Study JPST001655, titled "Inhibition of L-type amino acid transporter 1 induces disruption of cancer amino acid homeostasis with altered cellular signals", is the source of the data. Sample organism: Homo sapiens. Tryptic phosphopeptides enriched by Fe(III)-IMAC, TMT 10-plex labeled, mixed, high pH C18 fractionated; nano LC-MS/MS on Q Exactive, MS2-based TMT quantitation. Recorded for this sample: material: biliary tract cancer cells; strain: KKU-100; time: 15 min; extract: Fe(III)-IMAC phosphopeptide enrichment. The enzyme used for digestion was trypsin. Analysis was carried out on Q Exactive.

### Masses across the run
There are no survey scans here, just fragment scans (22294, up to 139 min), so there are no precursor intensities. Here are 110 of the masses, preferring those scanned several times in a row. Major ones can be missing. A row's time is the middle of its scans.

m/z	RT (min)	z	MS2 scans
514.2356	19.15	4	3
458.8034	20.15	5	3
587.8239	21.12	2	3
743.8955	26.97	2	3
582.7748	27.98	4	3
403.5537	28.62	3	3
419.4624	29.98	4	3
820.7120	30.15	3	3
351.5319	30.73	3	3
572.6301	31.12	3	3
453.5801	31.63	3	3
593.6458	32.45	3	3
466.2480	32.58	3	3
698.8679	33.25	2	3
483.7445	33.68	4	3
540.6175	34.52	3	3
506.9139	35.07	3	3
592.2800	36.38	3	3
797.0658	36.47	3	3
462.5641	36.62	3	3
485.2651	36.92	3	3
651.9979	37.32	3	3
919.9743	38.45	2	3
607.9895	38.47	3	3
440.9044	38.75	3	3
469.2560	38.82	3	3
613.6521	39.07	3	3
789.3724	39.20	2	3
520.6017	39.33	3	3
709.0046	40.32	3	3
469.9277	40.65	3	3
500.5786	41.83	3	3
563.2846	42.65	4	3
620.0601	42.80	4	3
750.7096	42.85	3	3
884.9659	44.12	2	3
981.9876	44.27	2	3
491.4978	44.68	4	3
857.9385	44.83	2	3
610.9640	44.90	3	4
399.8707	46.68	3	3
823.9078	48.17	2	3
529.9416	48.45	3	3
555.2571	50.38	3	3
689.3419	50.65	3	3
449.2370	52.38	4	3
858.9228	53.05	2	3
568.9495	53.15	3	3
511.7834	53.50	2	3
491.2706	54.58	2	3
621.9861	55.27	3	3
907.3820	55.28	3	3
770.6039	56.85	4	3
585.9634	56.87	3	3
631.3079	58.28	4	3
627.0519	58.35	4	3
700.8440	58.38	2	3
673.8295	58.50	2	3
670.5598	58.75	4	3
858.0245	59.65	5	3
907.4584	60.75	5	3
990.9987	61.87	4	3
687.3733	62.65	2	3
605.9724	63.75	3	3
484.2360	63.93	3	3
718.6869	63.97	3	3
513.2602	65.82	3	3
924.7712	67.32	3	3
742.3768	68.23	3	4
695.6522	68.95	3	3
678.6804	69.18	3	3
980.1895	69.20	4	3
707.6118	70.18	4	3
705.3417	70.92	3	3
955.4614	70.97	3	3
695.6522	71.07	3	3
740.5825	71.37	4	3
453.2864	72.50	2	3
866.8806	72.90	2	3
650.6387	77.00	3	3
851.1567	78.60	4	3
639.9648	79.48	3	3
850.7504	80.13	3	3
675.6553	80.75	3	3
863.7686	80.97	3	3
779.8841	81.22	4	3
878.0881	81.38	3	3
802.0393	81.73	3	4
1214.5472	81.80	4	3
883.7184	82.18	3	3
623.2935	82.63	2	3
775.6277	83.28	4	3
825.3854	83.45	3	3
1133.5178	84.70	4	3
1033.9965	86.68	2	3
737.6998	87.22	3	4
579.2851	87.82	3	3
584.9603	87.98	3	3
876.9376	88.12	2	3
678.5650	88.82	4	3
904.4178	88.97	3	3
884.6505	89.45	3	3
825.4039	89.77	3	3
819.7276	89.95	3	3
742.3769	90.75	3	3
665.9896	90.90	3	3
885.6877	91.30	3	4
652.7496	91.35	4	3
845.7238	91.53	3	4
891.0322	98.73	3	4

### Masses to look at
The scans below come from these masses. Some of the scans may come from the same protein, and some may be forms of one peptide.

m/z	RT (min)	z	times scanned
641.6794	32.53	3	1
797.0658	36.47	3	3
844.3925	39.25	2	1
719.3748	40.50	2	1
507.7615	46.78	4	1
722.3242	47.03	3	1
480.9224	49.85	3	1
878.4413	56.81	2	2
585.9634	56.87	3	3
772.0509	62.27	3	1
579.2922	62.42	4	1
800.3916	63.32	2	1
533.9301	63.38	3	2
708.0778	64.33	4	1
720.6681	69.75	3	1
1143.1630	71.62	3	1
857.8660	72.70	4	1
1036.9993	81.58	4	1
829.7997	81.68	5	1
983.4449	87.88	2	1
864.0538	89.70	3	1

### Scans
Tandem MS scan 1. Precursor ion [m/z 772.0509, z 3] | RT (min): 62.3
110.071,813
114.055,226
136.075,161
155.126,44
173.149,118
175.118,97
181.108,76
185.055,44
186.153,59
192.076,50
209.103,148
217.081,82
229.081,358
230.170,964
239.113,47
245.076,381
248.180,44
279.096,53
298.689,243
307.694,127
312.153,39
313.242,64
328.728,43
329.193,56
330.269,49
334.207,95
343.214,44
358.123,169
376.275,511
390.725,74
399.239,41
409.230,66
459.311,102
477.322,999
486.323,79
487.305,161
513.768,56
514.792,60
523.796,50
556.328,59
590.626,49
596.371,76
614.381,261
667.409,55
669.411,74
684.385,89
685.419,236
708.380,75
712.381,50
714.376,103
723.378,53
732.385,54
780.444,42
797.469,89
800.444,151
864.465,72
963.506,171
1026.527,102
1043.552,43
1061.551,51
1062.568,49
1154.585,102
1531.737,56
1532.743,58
Peak annotations:
y1 +K[TMT6plex] 376.275
y2 +T 477.322
y3 +H 614.381
y3(2+) 307.694
y4 +A 685.419
y4(2+) 343.214
y5 +D 800.444
y6 +Y 963.506
y7 +V 1062.568
b1 +[Acetyl]-A 114.055
b2 +D 229.081
b3 +E 358.123
y2-H2O 459.311
y3-H2O 596.371
y3-H2O(2+) 298.689
y4-H2O 667.409
y4-H2O(2+) 334.207
b7-H3PO4 1026.527
b7-H3PO4(2+) 513.768
b8-H3PO4 1154.585
b11-H3PO4 1531.737
internal-AH-CO 181.108
internal-AH 209.103
internal-DE-CO 217.081
internal-HT 239.113
internal-DE 245.076
internal-YD 279.096
internal-K[TMT6plex]Q 486.323
internal-EK[TMT6plex] 487.305
imm(H) 110.071
imm(Y) 136.075
cleaved tag 230.170
b11-H3PO4 iso1 1532.743
First choice: [Acetyl]-ADELS[Phospho]EK[TMT6plex]QVYDAHTK[TMT6plex], 99%
Source protein: Caveolin-1 (CAV1, Q03135)

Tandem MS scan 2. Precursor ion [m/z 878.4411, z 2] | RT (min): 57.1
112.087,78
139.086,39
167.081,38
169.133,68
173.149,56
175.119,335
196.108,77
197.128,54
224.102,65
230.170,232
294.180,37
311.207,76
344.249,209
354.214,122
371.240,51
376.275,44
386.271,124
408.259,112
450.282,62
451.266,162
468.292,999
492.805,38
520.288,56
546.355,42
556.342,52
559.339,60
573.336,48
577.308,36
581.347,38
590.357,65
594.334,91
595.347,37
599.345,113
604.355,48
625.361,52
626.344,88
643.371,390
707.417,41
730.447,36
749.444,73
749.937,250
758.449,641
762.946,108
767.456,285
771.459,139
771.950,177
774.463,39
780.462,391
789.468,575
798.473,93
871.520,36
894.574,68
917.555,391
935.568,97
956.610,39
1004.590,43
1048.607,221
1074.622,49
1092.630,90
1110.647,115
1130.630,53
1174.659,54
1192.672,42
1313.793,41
Peak annotations:
y1 +R 175.119
y3 +PV 371.240
y4 +P 468.292
b1 +[TMT6plex]-R 386.271
y3-NH3 354.214
y4-H2O 450.282
y4-NH3 451.266
y6-H3PO4 594.334
y7-H3PO4 707.417
y9-H3PO4 917.555
b3-H2O 556.342
b4-H3PO4 643.371
a3 546.355
internal-PPV 294.180
imm(R-NH3) 112.087
cleaved tag 230.170
First choice: [TMT6plex]-RSTS[Phospho]PIIGS[Phospho]PPVR, 35% / [TMT6plex]-RST[Phospho]SPIIGS[Phospho]PPVR, 35% / [TMT6plex]-RS[Phospho]TSPIIGS[Phospho]PPVR, 25%
Positional isomers that this scan does not fully resolve.
Source protein: Protein PAT1 homolog 1 (PATL1, Q86TB9)

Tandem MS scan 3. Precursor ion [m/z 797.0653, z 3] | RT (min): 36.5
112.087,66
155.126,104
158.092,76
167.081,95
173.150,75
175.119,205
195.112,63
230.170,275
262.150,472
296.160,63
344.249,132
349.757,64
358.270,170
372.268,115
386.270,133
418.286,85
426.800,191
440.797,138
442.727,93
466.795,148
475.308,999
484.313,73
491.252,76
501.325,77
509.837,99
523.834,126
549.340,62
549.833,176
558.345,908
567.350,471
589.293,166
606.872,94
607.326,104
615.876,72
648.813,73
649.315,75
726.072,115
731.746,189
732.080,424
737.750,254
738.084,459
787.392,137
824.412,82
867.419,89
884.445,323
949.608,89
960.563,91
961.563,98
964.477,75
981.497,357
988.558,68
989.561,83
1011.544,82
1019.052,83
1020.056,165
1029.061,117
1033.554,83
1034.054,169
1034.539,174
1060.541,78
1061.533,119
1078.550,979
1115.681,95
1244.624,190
Peak annotations:
y1 +R 175.119
y2 +S 262.150
y5 +PTE 589.293
y7 +PT 787.392
y8 +P 884.445
y8(2+) 442.727
y9 +P 981.497
y9(2+) 491.252
y10 +P 1078.550
b1 +[TMT6plex]-R 386.270
b2(2+) +K[TMT6plex] 372.268
b3(2+) +H 440.797
y1-NH3 158.092
y8-NH3 867.419
y9-NH3 964.477
y10-H2O 1060.541
y10-NH3 1061.533
y12-H3PO4 1244.624
b4-H3PO4 949.608
b4-H3PO4(2+) 475.308
b5-H3PO4(2+) 523.834
internal-PP 195.112
internal-PPT 296.160
imm(R-NH3) 112.087
cleaved tag 230.170
First choice: [TMT6plex]-RK[TMT6plex]HS[Phospho]PS[Phospho]PPPPTPTESR, 99%
Source protein: SWI/SNF complex subunit SMARCC1 (SMARCC1, Q92922)

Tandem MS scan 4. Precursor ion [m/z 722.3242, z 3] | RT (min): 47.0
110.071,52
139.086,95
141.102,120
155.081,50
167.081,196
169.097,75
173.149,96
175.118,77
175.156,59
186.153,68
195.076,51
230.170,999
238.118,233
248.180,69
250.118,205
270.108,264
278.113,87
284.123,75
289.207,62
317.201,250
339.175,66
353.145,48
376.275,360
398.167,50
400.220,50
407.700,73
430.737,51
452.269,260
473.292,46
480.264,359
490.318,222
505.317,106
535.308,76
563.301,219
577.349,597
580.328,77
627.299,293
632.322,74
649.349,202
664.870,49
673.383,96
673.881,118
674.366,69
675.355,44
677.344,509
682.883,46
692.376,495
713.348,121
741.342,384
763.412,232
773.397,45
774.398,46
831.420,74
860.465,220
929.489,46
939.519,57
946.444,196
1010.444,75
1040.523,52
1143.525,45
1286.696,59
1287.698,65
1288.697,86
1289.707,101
Peak annotations:
y1 +K[TMT6plex] 376.275
y2 +N 490.318
y3 +S 577.349
y4 +D 692.376
y5 +A 763.412
y6 +P 860.465
y6(2+) 430.737
b1 +[TMT6plex]-S 317.201
b2 +Y 480.264
b3 +M[Oxidation] 627.299
b4 +N 741.342
b7 +PGD 1010.444
y2-NH3 473.292
y4-H2O 674.366
y4-NH3 675.355
y7-H3PO4 929.489
b3-CH4SO 563.301
b4-CH4SO 677.344
b5-CH4SO 774.398
b6-CH4SO 831.420
b7-CH4SO 946.444
a1 289.207
a2 452.269
a4 713.348
internal-PA-CO 141.102
internal-PG 155.081
internal-PA 169.097
internal-PGD 270.108
internal-PAD 284.123
internal-PGDQ 398.167
cleaved tag 230.170
First choice: [TMT6plex]-SYM[Oxidation]NPGDQS[Phospho]PADSNK[TMT6plex], 99%
Source protein: Transcription factor AP-2 gamma (TFAP2C, Q92754)

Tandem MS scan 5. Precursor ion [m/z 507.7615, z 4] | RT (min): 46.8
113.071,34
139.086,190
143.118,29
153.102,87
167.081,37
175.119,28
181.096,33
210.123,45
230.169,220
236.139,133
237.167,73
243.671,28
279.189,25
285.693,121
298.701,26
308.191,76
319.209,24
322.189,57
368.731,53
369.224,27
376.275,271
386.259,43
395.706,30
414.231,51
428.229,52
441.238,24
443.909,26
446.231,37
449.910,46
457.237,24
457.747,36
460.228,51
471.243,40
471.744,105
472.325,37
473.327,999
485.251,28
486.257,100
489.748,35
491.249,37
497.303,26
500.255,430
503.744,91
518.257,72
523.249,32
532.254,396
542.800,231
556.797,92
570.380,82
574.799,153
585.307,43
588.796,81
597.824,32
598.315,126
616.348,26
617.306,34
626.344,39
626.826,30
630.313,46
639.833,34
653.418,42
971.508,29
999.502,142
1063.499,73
Peak annotations:
y1 +K[TMT6plex] 376.275
y2 +P 473.327
y2(2+) 237.167
y3 +P 570.380
y3(2+) 285.693
b3(2+) +[TMT6plex]-RQE 322.189
b4(2+) +M[Oxidation] 395.706
b5(2+) +E 460.228
b6(2+) +S 503.744
b7 +G 1063.499
b7(2+) 532.254
b8(2+) +I 588.796
y4-H3PO4 653.418
b2-NH3 497.303
b3-NH3 626.344
b7-CH4SO 999.502
b7-H2O(2+) 523.249
b9-H2O(2+) 630.313
cleaved tag 230.169
First choice: [TMT6plex]-RQEM[Oxidation]ESGITT[Phospho]PPK[TMT6plex], 70% / [TMT6plex]-RQEM[Oxidation]ESGIT[Phospho]TPPK[TMT6plex], 30%
Positional isomers that this scan does not fully resolve.
Source protein: Neurofibromin (NF1, P21359)

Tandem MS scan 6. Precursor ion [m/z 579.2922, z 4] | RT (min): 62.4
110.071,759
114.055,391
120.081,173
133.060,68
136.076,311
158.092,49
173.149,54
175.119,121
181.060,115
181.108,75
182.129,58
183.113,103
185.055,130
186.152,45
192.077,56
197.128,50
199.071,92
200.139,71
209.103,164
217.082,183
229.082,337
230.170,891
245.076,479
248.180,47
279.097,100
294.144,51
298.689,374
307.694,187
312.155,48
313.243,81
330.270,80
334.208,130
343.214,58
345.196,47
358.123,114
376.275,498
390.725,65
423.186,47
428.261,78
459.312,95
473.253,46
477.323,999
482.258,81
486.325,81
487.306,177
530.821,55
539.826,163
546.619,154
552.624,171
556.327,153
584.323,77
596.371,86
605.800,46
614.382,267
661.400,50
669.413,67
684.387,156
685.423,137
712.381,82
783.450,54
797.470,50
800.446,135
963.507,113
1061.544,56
Same neutral mass as scan 1, in a different charge state and at about the same time. Shared peaks include that scan's y1, y2, y3, y3(2+), y4, y4(2+), y5 and y6.
Peak annotations:
y1 +K[TMT6plex] 376.275
y2 +T 477.323
y3 +H 614.382
y3(2+) 307.694
y4 +A 685.423
y4(2+) 343.214
y5 +D 800.446
y6 +Y 963.507
y6(2+) 482.258
b1 +[Acetyl]-A 114.055
b2 +D 229.082
b3 +E 358.123
y2-H2O 459.312
y3-H2O 596.371
y3-H2O(2+) 298.689
y4-H2O(2+) 334.208
y6-H2O(2+) 473.253
internal-AH-CO 181.108
internal-AH 209.103
internal-DE-CO 217.082
internal-DE 245.076
internal-YD 279.097
internal-K[TMT6plex]Q 486.325
internal-EK[TMT6plex] 487.306
imm(H) 110.071
imm(Y) 136.076
cleaved tag 230.170
First choice: [Acetyl]-ADELS[Phospho]EK[TMT6plex]QVYDAHTK[TMT6plex], 99%
Source protein: Caveolin-1 (CAV1, Q03135)

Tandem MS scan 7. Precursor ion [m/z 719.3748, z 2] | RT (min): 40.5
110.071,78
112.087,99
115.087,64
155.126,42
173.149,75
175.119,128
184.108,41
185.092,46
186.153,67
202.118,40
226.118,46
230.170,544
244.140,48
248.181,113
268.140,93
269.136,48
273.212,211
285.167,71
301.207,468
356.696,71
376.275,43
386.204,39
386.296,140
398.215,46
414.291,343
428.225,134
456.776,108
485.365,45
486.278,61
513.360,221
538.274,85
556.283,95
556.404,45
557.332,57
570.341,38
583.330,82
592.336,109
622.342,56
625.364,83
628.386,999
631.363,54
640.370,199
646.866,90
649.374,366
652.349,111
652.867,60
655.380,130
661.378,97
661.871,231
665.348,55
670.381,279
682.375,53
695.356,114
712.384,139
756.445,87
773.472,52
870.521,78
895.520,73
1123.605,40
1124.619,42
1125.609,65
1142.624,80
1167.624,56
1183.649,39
Peak annotations:
y1 +R 175.119
b1 +[TMT6plex]-A 301.207
b2 +I 414.291
b3 +V 513.360
b4 +D 628.386
b5 +Q 756.445
b6(2+) +R 456.776
y2-H3PO4 244.140
y4-H3PO4 428.225
y6-H3PO4 712.384
y6-H3PO4(2+) 356.696
b6-NH3 895.520
b9-H3PO4(2+) 583.330
a1 273.212
a2 386.296
a3 485.365
p-H3PO4(2+) 670.381
internal-PS 185.092
internal-QR 285.167
imm(R-NH3) 112.087
cleaved tag 230.170
First choice: [TMT6plex]-AIVDQRPSS[Phospho]R, 90% / [TMT6plex]-AIVDQRPS[Phospho]SR, 5%
Positional isomers that this scan does not fully resolve.
Source protein: Gap junction alpha-1 protein (GJA1, P17302)

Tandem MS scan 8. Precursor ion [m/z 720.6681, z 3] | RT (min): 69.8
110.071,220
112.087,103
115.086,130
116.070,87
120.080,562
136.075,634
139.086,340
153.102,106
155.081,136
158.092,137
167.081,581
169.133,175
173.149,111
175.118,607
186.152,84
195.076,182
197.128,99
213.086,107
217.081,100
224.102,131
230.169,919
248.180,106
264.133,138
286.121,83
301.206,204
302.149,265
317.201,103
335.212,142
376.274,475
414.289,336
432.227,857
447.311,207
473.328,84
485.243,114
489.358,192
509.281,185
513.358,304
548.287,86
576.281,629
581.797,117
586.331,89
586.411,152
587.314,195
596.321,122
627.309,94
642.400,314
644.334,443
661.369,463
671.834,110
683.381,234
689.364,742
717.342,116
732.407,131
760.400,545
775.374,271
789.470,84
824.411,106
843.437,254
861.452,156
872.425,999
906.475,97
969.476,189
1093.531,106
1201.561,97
Peak annotations:
y1 +R 175.118
y5 587.314
y6 +G 644.334
y7 +M 775.374
y8 +P 872.425
y9 +P 969.476
y9(2+) 485.243
b1 +[TMT6plex]-S 317.201
b2 +N[Deamidated] 432.227
y1-NH3 158.092
y6-NH3 627.309
y11-H2O 1201.561
b7-H3PO4 843.437
b9-H3PO4 1093.531
internal-PMG 286.121
imm(R-NH3) 112.087
imm(Y) 136.075
cleaved tag 230.169
First choice: [TMT6plex]-SN[Deamidated]S[Phospho]GLATYSPPMGPVSER, 90%
Source protein: Neurofibromin (NF1, P21359)

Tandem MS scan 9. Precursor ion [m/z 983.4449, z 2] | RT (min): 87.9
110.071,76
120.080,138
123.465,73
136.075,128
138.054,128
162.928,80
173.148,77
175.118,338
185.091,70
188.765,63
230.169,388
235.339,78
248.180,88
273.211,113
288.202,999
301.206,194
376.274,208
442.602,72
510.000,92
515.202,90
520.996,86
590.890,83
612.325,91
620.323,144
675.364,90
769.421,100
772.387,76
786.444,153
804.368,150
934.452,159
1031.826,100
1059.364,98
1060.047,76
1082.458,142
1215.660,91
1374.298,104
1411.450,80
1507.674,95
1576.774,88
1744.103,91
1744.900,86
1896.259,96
Peak annotations:
y1 +R 175.118
y2 +I 288.202
y7 786.444
b1 +[TMT6plex]-A 301.206
b4 +GFD 620.323
y7-NH3 769.421
b6-H3PO4 804.368
b8-H3PO4 1082.458
a1 273.211
p-H3PO4(2+) 934.452
imm(F) 120.080
imm(Y) 136.075
cleaved tag 230.169
First choice: [TMT6plex]-AGFDS[Phospho]DYDQALADIR, 90%
Source protein: DNA mismatch repair protein Msh6 (MSH6, P52701)

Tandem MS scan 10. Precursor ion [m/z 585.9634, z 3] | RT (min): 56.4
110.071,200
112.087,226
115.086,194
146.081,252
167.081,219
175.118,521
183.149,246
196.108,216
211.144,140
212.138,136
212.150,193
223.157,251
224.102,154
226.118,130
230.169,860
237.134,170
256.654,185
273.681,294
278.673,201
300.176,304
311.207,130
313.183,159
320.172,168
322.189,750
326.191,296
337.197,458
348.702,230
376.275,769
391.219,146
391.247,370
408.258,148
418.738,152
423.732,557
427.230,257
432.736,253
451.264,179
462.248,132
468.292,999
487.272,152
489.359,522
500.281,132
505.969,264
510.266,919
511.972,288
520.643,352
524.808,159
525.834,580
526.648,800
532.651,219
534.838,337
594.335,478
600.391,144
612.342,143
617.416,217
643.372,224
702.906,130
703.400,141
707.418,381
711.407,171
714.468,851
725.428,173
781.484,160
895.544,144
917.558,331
Peak annotations:
y1 +R 175.118
y4 +PPV 468.292
y4-NH3 451.264
y6-H3PO4 594.335
y7-H3PO4 707.418
y9-H3PO4 917.558
b3-H2O(2+) 278.673
b4-H3PO4 643.372
b4-H3PO4(2+) 322.189
imm(R-NH3) 112.087
cleaved tag 230.169
First choice: [TMT6plex]-RSTS[Phospho]PIIGS[Phospho]PPVR, 50% / [TMT6plex]-RST[Phospho]SPIIGS[Phospho]PPVR, 30% / [TMT6plex]-RS[Phospho]TSPIIGS[Phospho]PPVR, 10%
Positional isomers that this scan does not fully resolve.
Source protein: Protein PAT1 homolog 1 (PATL1, Q86TB9)

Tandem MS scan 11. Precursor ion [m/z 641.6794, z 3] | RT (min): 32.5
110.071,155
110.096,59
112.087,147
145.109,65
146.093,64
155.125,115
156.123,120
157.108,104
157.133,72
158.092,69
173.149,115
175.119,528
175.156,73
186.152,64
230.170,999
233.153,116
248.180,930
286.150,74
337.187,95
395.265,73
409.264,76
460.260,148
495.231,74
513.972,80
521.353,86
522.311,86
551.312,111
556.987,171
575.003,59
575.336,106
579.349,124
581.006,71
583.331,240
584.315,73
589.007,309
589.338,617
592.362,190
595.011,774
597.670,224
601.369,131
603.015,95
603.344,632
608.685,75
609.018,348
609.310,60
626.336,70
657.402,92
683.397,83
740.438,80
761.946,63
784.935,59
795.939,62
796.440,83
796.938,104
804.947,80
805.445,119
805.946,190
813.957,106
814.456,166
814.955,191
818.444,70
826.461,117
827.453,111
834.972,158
Peak annotations:
y1 +R 175.119
b2 +[TMT6plex]-TE 460.260
b3(2+) +K[TMT6plex] 409.264
b5(2+) +PE 522.311
y1-H2O 157.108
y1-NH3 158.092
y2-H2O 286.150
y5-H3PO4 626.336
b8-H3PO4(2+) 683.397
p-H3PO4(3+) 609.018
imm(R-NH3) 112.087
cleaved tag 230.170
First choice: [TMT6plex]-TEK[TMT6plex]PERPS[Phospho]RER, 90%
Source protein: Kinesin-like protein KIF23 (KIF23, Q02241)

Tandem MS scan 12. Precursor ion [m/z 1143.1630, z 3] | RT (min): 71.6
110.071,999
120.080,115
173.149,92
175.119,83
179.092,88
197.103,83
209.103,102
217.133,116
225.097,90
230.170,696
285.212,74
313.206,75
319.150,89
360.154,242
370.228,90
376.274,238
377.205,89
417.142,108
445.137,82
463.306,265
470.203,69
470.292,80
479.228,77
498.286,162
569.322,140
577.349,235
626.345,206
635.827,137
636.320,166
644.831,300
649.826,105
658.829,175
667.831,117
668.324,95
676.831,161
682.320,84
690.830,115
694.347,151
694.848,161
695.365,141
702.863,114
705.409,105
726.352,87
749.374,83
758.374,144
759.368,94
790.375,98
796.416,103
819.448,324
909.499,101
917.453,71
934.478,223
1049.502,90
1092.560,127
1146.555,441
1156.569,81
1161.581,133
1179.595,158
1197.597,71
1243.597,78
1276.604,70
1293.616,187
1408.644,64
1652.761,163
Peak annotations:
y1 +K[TMT6plex] 376.274
y2 +S 463.306
y3 +N 577.349
y4 +Q 705.409
y5 +N 819.448
y6 +D 934.478
y7 +D 1049.502
y8 +P 1146.555
y9 +F 1293.616
y10 +D 1408.644
y12 +PF 1652.761
b1 +[TMT6plex]-M[Oxidation] 377.205
y6-NH3 917.453
y9-NH3 1276.604
b2-CH4SO 370.228
b3-CH4SO 498.286
b4-CH4SO 569.322
b5-CH4SO 626.345
b6-H3PO4 759.368
internal-PFD 360.154
imm(H) 110.071
imm(F) 120.080
cleaved tag 230.170
First choice: [TMT6plex]-M[Oxidation]GQAGS[Phospho]TISNS[Phospho]HAQPFDFPDDNQNSK[TMT6plex], 30% / [TMT6plex]-M[Oxidation]GQAGS[Phospho]TIS[Phospho]NSHAQPFDFPDDNQNSK[TMT6plex], 30% / [TMT6plex]-M[Oxidation]GQAGS[Phospho]T[Phospho]ISNSHAQPFDFPDDNQNSK[TMT6plex], 20% / [TMT6plex]-M[Oxidation]GQAGST[Phospho]ISNS[Phospho]HAQPFDFPDDNQNSK[TMT6plex], 10%
Positional isomers that this scan does not fully resolve.
Source protein: Gap junction alpha-1 protein (GJA1, P17302)

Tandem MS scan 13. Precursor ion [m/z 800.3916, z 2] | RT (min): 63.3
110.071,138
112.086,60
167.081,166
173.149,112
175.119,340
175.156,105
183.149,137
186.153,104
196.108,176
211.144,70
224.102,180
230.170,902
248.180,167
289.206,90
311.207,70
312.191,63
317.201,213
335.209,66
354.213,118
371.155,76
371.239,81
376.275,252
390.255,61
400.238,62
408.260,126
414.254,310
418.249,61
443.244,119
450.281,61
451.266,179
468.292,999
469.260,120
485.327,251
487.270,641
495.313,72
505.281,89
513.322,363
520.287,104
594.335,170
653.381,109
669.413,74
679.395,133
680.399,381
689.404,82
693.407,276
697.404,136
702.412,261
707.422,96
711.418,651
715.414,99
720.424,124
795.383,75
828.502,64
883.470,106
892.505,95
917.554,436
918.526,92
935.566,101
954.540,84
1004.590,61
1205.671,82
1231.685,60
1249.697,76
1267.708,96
Peak annotations:
y1 +R 175.119
y3 +PV 371.239
y4 +P 468.292
b1 +[TMT6plex]-S 317.201
b2 +T 418.249
b5 +S[Phospho]PI 795.383
y3-NH3 354.213
y4-H2O 450.281
y4-NH3 451.266
y6-H3PO4 594.335
y7-H3PO4 707.422
y9-H3PO4 917.554
b2-H2O 400.238
b3-H3PO4 487.270
b5-H3PO4 697.404
a1 289.206
a2 390.255
imm(R-NH3) 112.086
cleaved tag 230.170
First choice: [TMT6plex]-STS[Phospho]PIIGS[Phospho]PPVR, 95% / [TMT6plex]-ST[Phospho]SPIIGS[Phospho]PPVR, 5%
Positional isomers that this scan does not fully resolve.
Source protein: Protein PAT1 homolog 1 (PATL1, Q86TB9)

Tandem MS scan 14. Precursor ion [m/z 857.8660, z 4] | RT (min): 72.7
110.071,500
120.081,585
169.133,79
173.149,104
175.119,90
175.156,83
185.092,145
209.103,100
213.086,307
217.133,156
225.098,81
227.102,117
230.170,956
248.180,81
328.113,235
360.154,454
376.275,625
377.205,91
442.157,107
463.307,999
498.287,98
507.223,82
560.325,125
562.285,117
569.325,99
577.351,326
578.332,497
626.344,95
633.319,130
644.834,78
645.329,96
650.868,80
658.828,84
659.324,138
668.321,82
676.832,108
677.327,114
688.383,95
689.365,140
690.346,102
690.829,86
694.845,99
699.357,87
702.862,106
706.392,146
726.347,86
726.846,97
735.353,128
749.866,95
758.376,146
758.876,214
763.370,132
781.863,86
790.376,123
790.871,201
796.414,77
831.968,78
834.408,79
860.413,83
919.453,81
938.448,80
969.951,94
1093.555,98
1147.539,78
Peak annotations:
y1 +K[TMT6plex] 376.275
y2 +S 463.307
y3 +N[Deamidated] 578.332
y4 +Q 706.392
y8 1147.539
b1 +[TMT6plex]-M[Oxidation] 377.205
b3 +GQ 562.285
b4 +A 633.319
b5 +G 690.346
y3-H2O 560.325
y4-H2O 688.383
y4-NH3 689.365
b3-CH4SO 498.287
b4-CH4SO 569.325
b5-CH4SO 626.344
b7-H3PO4 860.413
internal-PDD 328.113
internal-PFD 360.154
internal-PDDN 442.157
internal-PFDF 507.223
imm(H) 110.071
imm(F) 120.081
cleaved tag 230.170
First choice: [TMT6plex]-M[Oxidation]GQAGST[Phospho]IS[Phospho]NSHAQPFDFPDDNQN[Deamidated]SK[TMT6plex], 80% / [TMT6plex]-M[Oxidation]GQAGST[Phospho]IS[Phospho]NSHAQPFDFPDDNQ[Deamidated]NSK[TMT6plex], 10%
Source protein: Gap junction alpha-1 protein (GJA1, P17302)

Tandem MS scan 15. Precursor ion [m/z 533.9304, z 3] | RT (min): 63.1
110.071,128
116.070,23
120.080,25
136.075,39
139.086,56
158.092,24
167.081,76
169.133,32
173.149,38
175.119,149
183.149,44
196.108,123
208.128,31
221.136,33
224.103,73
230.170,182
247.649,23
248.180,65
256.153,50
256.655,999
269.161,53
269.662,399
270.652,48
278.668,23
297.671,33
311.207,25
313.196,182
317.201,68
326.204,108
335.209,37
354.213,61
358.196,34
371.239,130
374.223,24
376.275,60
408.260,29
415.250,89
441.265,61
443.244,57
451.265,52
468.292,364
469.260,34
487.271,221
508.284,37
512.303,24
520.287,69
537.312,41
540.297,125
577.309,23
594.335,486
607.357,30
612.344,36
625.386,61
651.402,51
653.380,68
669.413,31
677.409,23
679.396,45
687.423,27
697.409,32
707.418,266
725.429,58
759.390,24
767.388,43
Same neutral mass as scan 13, in a different charge state and at about the same time. The peaks in common include that scan's b1, y1, y3 and y4.
Peak annotations:
y1 +R 175.119
y3 +PV 371.239
y4 +P 468.292
b1 +[TMT6plex]-S 317.201
y1-NH3 158.092
y3-NH3 354.213
y4-NH3 451.265
y5-H3PO4 537.312
y5-H3PO4(2+) 269.161
y6-H3PO4 594.335
y6-H3PO4(2+) 297.671
y7-H3PO4 707.418
b3-H3PO4 487.271
b5-H3PO4 697.409
cleaved tag 230.170
First choice: [TMT6plex]-STS[Phospho]PIIGS[Phospho]PPVR, 80% / [TMT6plex]-ST[Phospho]SPIIGS[Phospho]PPVR, 15%
Positional isomers that this scan does not fully resolve.
Source protein: Protein PAT1 homolog 1 (PATL1, Q86TB9)

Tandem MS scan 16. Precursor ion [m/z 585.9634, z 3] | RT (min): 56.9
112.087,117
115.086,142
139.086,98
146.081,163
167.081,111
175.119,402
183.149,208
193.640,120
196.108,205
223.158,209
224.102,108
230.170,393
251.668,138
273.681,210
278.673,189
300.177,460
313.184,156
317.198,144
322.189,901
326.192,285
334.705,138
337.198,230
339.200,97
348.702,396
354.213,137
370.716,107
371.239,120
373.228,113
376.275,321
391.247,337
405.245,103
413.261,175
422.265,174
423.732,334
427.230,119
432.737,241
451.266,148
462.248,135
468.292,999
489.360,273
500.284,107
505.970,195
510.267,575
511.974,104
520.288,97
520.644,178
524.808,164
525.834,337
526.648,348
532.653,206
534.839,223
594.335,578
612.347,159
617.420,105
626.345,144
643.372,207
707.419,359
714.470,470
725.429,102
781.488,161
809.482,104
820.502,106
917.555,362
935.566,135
Peak annotations:
y1 +R 175.119
y3 +PV 371.239
y4 +P 468.292
b1(2+) +[TMT6plex]-R 193.640
y3-NH3 354.213
y4-NH3 451.266
y6-H3PO4 594.335
y7-H3PO4 707.419
y8-H3PO4 820.502
y9-H3PO4 917.555
b3-H2O(2+) 278.673
b4-H3PO4 643.372
b4-H3PO4(2+) 322.189
b5-H3PO4(2+) 370.716
imm(R-NH3) 112.087
cleaved tag 230.170
First choice: [TMT6plex]-RSTS[Phospho]PIIGS[Phospho]PPVR, 50% / [TMT6plex]-RST[Phospho]SPIIGS[Phospho]PPVR, 35% / [TMT6plex]-RS[Phospho]TSPIIGS[Phospho]PPVR, 10%
Positional isomers that this scan does not fully resolve.
Source protein: Protein PAT1 homolog 1 (PATL1, Q86TB9)

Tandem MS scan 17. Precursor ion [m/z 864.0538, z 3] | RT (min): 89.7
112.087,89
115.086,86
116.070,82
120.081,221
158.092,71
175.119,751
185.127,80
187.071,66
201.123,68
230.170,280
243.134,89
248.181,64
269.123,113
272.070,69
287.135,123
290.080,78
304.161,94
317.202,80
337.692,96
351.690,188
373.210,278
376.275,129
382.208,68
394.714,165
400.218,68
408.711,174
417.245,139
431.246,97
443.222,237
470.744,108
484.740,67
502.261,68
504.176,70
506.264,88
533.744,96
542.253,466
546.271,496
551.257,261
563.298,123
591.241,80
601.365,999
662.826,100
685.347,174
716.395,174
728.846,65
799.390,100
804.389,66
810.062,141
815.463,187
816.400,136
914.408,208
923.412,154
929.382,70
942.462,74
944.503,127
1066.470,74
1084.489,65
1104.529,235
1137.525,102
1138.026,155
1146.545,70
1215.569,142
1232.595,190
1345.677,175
Peak annotations:
y1 +R 175.119
y2 +E 304.161
y3 +L 417.245
y5 +AL 601.365
y6 +D 716.395
y7 +V 815.463
y8 +E 944.503
y9 +C[Carbamidomethyl] 1104.529
y10 +Q 1232.595
y11 +I 1345.677
b1 +[TMT6plex]-S 317.202
b2 +N 431.246
b3 +D 546.271
b4(2+) +R 351.690
b5(2+) +N 408.711
y1-NH3 158.092
y2-NH3 287.135
y3-NH3 400.218
y10-NH3 1215.569
b4-NH3 685.347
b5-NH3 799.390
b6-H3PO4(2+) 443.222
internal-AL 185.127
internal-DA 187.071
internal-LE 243.134
internal-C[Carbamidomethyl]E-H2O 272.070
internal-C[Carbamidomethyl]E 290.080
internal-C[Carbamidomethyl]EVD 504.176
imm(R-NH3) 112.087
cleaved tag 230.170
First choice: [TMT6plex]-SNDRNS[Phospho]M[Oxidation]DIQC[Carbamidomethyl]EVDALLER, 99%
Source protein: Kinesin-like protein KIF23 (KIF23, Q02241)

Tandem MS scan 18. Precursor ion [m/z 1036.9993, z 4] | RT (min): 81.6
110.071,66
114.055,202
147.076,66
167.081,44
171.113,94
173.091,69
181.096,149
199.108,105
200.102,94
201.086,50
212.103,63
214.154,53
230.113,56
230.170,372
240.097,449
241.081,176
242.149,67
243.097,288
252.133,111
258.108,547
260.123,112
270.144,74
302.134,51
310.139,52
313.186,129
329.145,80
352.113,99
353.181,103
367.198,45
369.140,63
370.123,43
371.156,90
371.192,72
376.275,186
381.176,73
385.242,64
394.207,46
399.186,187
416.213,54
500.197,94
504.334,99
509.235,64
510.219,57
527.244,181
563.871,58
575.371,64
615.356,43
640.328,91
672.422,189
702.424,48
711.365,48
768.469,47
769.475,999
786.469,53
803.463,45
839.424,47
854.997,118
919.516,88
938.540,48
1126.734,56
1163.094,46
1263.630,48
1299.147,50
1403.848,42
Peak annotations:
y1 +K[TMT6plex] 376.275
y2 +Q 504.334
y3 +A 575.371
y4 +P 672.422
y5 +P 769.475
y5(2+) 385.242
y6 +K[TMT6plex] 1126.734
y6(2+) 563.871
y8 +NY 1403.848
y8(2+) 702.424
b1 +[Acetyl]-A 114.055
b2 +E 243.097
b3 +Q 371.156
b4 +E 500.197
y10-H3PO4(2+) 786.469
y11-H3PO4(2+) 854.997
y12-H3PO4(2+) 919.516
y16-H3PO4(2+) 1163.094
internal-PTA-H2O 252.133
internal-PTA 270.144
internal-TAE 302.134
internal-QLA 313.186
internal-AEQ 329.145
internal-EQL-H2O 353.181
internal-EQL 371.192
internal-PPAQ 394.207
internal-EPTA 399.186
internal-PTAEQ 527.244
internal-PTAEQL 640.328
imm(H) 110.071
cleaved tag 230.170
First choice: [Acetyl]-AEQEPTAEQLAQIAAENEEDEHS[Phospho]VNYK[TMT6plex]PPAQK[TMT6plex], 90%
Source protein: Rho GDP-dissociation inhibitor 1 (ARHGDIA, P52565)

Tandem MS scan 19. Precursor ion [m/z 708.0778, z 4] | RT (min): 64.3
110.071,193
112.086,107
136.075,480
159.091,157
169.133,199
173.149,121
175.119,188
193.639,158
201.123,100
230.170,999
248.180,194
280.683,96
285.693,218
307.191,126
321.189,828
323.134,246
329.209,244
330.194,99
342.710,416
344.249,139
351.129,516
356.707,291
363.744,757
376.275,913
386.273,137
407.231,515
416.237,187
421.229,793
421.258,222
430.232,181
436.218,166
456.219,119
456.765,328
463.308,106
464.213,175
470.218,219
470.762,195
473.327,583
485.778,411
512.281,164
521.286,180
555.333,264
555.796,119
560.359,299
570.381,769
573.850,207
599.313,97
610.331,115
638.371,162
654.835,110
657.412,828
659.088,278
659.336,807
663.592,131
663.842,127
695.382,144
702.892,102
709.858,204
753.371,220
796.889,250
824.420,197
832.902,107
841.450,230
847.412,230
Peak annotations:
y1 +K[TMT6plex] 376.275
y2 +P 473.327
y3 +P 570.381
y3(2+) 285.693
y4(2+) +R 363.744
y5(2+) +D 421.258
y6(2+) +E 485.778
b1 +[TMT6plex]-R 386.273
b1(2+) 193.639
b5(2+) 470.218
y9-H3PO4(2+) 659.336
y10-H3PO4(2+) 709.858
y11-H3PO4(2+) 753.371
y12-H3PO4(2+) 796.889
y13-H3PO4(2+) 847.412
b3-H3PO4(2+) 321.189
b4-H3PO4(2+) 356.707
b5-H3PO4 841.450
b5-H3PO4(2+) 421.229
b6-H3PO4(2+) 470.762
b7-H3PO4(2+) 521.286
internal-VT 201.123
imm(R-NH3) 112.086
imm(Y) 136.075
imm(W) 159.091
cleaved tag 230.170
First choice: [TMT6plex]-RWS[Phospho]AEVTSSTYS[Phospho]DEDRPPK[TMT6plex], 75% / [TMT6plex]-RWS[Phospho]AEVTSST[Phospho]YSDEDRPPK[TMT6plex], 20%
Positional isomers that this scan does not fully resolve.
Source protein: ERBB receptor feedback inhibitor 1 (ERRFI1, Q9UJM3)

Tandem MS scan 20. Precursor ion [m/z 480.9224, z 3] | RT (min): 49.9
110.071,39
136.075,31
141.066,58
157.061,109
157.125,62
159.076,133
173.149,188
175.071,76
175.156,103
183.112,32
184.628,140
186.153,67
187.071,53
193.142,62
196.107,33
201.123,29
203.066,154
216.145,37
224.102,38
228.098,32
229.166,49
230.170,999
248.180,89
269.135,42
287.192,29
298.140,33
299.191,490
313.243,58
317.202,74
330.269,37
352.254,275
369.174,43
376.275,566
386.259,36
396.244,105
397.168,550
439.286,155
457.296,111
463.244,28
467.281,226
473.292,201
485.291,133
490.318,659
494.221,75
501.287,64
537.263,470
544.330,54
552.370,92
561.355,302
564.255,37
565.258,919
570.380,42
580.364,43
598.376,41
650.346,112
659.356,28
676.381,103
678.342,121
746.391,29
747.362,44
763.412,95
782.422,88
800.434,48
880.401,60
Peak annotations:
y1 +K[TMT6plex] 376.275
y2 +N 490.318
y3 +A 561.355
y4 +D 676.381
y5 +S 763.412
b1 +[TMT6plex]-S[Phospho] 397.168
b2 +P 494.221
b3 +A 565.258
b4 +L 678.342
b6 +SD 880.401
y2-NH3 473.292
y3-NH3 544.330
y4-NH3 659.356
y5-NH3 746.391
b2-H3PO4 396.244
b3-H3PO4 467.281
b4-H3PO4 580.364
b5-H2O 747.362
b6-H3PO4 782.422
a1 369.174
a3 537.263
a4 650.346
internal-DA-CO 159.076
internal-SD-CO 175.071
internal-LS-H2O 183.112
internal-DA 187.071
internal-LS 201.123
internal-SD 203.066
cleaved tag 230.170
First choice: [TMT6plex]-S[Phospho]PALSDANK[TMT6plex], 99%
Source protein: DNA mismatch repair protein Msh6 (MSH6, P52701)

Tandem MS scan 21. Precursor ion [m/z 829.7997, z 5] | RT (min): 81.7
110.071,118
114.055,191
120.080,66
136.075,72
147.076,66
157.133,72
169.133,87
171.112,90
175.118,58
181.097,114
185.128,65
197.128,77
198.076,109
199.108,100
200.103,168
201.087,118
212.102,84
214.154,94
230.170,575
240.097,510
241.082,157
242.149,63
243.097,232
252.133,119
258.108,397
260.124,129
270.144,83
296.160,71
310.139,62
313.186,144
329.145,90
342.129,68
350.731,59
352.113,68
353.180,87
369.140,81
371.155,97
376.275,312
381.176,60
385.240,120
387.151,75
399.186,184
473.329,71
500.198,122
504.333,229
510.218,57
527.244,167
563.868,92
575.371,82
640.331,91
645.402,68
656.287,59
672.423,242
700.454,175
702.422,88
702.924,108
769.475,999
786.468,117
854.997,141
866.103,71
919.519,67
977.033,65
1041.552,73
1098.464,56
The same neutral mass as scan 18, at another charge and at about the same time. Shared peaks include scan 18's y1, y2, y3, y4, y5, y5(2+), y6(2+) and y8(2+).
Peak annotations:
y1 +K[TMT6plex] 376.275
y2 +Q 504.333
y3 +A 575.371
y4 +P 672.423
y5 +P 769.475
y5(2+) 385.240
y6(2+) +K[TMT6plex] 563.868
y7(2+) +Y 645.402
y8(2+) +N 702.422
b1 +[Acetyl]-A 114.055
b2 +E 243.097
b3 +Q 371.155
b4 +E 500.198
y10-H3PO4(2+) 786.468
y11-H3PO4(2+) 854.997
y12-H3PO4(2+) 919.519
y13-H3PO4(2+) 977.033
y14-H3PO4(2+) 1041.552
internal-PTA-H2O 252.133
internal-PTA 270.144
internal-QLA 313.186
internal-AEQ 329.145
internal-EQE-H2O 369.140
internal-EQE 387.151
internal-EPTA 399.186
internal-PTAEQ 527.244
internal-PTAEQL 640.331
imm(H) 110.071
imm(Y) 136.075
cleaved tag 230.170
y8(2+) iso1 702.924
First choice: [Acetyl]-AEQEPTAEQLAQIAAENEEDEHS[Phospho]VNYK[TMT6plex]PPAQK[TMT6plex], 99%
Source protein: Rho GDP-dissociation inhibitor 1 (ARHGDIA, P52565)

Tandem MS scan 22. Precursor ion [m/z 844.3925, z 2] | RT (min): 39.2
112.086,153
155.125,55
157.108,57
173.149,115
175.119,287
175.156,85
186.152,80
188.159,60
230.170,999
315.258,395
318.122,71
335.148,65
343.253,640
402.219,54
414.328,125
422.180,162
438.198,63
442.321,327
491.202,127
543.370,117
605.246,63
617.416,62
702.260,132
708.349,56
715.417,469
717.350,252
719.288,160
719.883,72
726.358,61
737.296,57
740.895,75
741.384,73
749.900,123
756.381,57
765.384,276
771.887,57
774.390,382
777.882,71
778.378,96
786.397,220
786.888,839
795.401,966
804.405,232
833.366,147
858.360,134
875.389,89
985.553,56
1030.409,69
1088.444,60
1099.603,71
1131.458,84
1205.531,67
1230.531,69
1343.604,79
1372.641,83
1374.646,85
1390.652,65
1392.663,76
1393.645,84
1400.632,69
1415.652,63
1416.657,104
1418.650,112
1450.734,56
Peak annotations:
y1 +R 175.119
y2 +C[Carbamidomethyl] 335.148
y3 +S 422.180
b1 +[TMT6plex]-L 343.253
b2 +V 442.321
b3 +T 543.370
b5 +GD 715.417
b7 +RN 985.553
b8 +N 1099.603
y1-H2O 157.108
y2-NH3 318.122
y4-H3PO4 491.202
y5-H3PO4 605.246
y6-H3PO4 719.288
y7-H3PO4 875.389
y7-H3PO4(2+) 438.198
b11-H3PO4(2+) 708.349
a1 315.258
a2 414.328
p-H3PO4(2+) 795.401
imm(R-NH3) 112.086
cleaved tag 230.170
First choice: [TMT6plex]-LVTGDRNNS[Phospho]SC[Carbamidomethyl]R, 90% / [TMT6plex]-LVTGDRNNSS[Phospho]C[Carbamidomethyl]R, 5%
Positional isomers that this scan does not fully resolve.
Source protein: Gap junction alpha-1 protein (GJA1, P17302)

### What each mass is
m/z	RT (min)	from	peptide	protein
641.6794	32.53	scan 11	[TMT6plex]-TEK[TMT6plex]PERPS[Phospho]RER	KIF23
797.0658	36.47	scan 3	[TMT6plex]-RK[TMT6plex]HS[Phospho]PS[Phospho]PPPPTPTESR	SMARCC1
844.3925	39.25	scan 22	[TMT6plex]-LVTGDRNNS[Phospho]SC[Carbamidomethyl]R (site uncertain)	GJA1
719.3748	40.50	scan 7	[TMT6plex]-AIVDQRPSS[Phospho]R (site uncertain)	GJA1
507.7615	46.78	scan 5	[TMT6plex]-RQEM[Oxidation]ESGITT[Phospho]PPK[TMT6plex] (site uncertain)	NF1
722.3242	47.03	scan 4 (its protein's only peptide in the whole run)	[TMT6plex]-SYM[Oxidation]NPGDQS[Phospho]PADSNK[TMT6plex]	TFAP2C (rests on one peptide)
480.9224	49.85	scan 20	[TMT6plex]-S[Phospho]PALSDANK[TMT6plex]	MSH6
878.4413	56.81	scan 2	[TMT6plex]-RSTS[Phospho]PIIGS[Phospho]PPVR (site uncertain)	PATL1
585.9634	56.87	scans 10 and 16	[TMT6plex]-RSTS[Phospho]PIIGS[Phospho]PPVR (site uncertain)	PATL1
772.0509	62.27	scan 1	[Acetyl]-ADELS[Phospho]EK[TMT6plex]QVYDAHTK[TMT6plex]	CAV1
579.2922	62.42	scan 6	[Acetyl]-ADELS[Phospho]EK[TMT6plex]QVYDAHTK[TMT6plex]	CAV1
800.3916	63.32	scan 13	[TMT6plex]-STS[Phospho]PIIGS[Phospho]PPVR (site uncertain)	PATL1
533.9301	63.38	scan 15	[TMT6plex]-STS[Phospho]PIIGS[Phospho]PPVR (site uncertain)	PATL1
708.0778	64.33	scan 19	[TMT6plex]-RWS[Phospho]AEVTSSTYS[Phospho]DEDRPPK[TMT6plex] (site uncertain)	ERRFI1
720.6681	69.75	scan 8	[TMT6plex]-SN[Deamidated]S[Phospho]GLATYSPPMGPVSER	NF1
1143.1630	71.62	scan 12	[TMT6plex]-M[Oxidation]GQAGS[Phospho]TISNS[Phospho]HAQPFDFPDDNQNSK[TMT6plex] (site uncertain)	GJA1
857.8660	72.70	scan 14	[TMT6plex]-M[Oxidation]GQAGST[Phospho]IS[Phospho]NSHAQPFDFPDDNQN[Deamidated]SK[TMT6plex] (uncertain)	GJA1
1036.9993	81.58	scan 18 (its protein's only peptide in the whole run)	[Acetyl]-AEQEPTAEQLAQIAAENEEDEHS[Phospho]VNYK[TMT6plex]PPAQK[TMT6plex]	ARHGDIA (rests on one peptide)
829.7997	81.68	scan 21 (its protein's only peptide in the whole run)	[Acetyl]-AEQEPTAEQLAQIAAENEEDEHS[Phospho]VNYK[TMT6plex]PPAQK[TMT6plex]	ARHGDIA (rests on one peptide)
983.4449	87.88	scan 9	[TMT6plex]-AGFDS[Phospho]DYDQALADIR	MSH6
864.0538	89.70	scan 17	[TMT6plex]-SNDRNS[Phospho]M[Oxidation]DIQC[Carbamidomethyl]EVDALLER	KIF23

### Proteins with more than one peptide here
- Scans 2, 10, 13, 15 and 16: 2 peptides of Protein PAT1 homolog 1 (PATL1, Q86TB9). These scans cover residues 176-188 of its 770 residues.
- Scans 5 and 8: 2 peptides of Neurofibromin (NF1, P21359). These scans cover residues 856-873 and 2556-2568 of its 2839 residues.
- Scans 7, 12, 14 and 22: 3 peptides of Gap junction alpha-1 protein (GJA1, P17302). These scans cover residues 288-299, 320-345 and 357-366 of its 382 residues.
- Scans 9 and 20: 2 peptides of DNA mismatch repair protein Msh6 (MSH6, P52701). These scans cover residues 14-22 and 931-945 of its 1360 residues.
- Scans 11 and 17: 2 peptides of Kinesin-like protein KIF23 (KIF23, Q02241). These scans cover residues 155-173 and 663-673 of its 960 residues.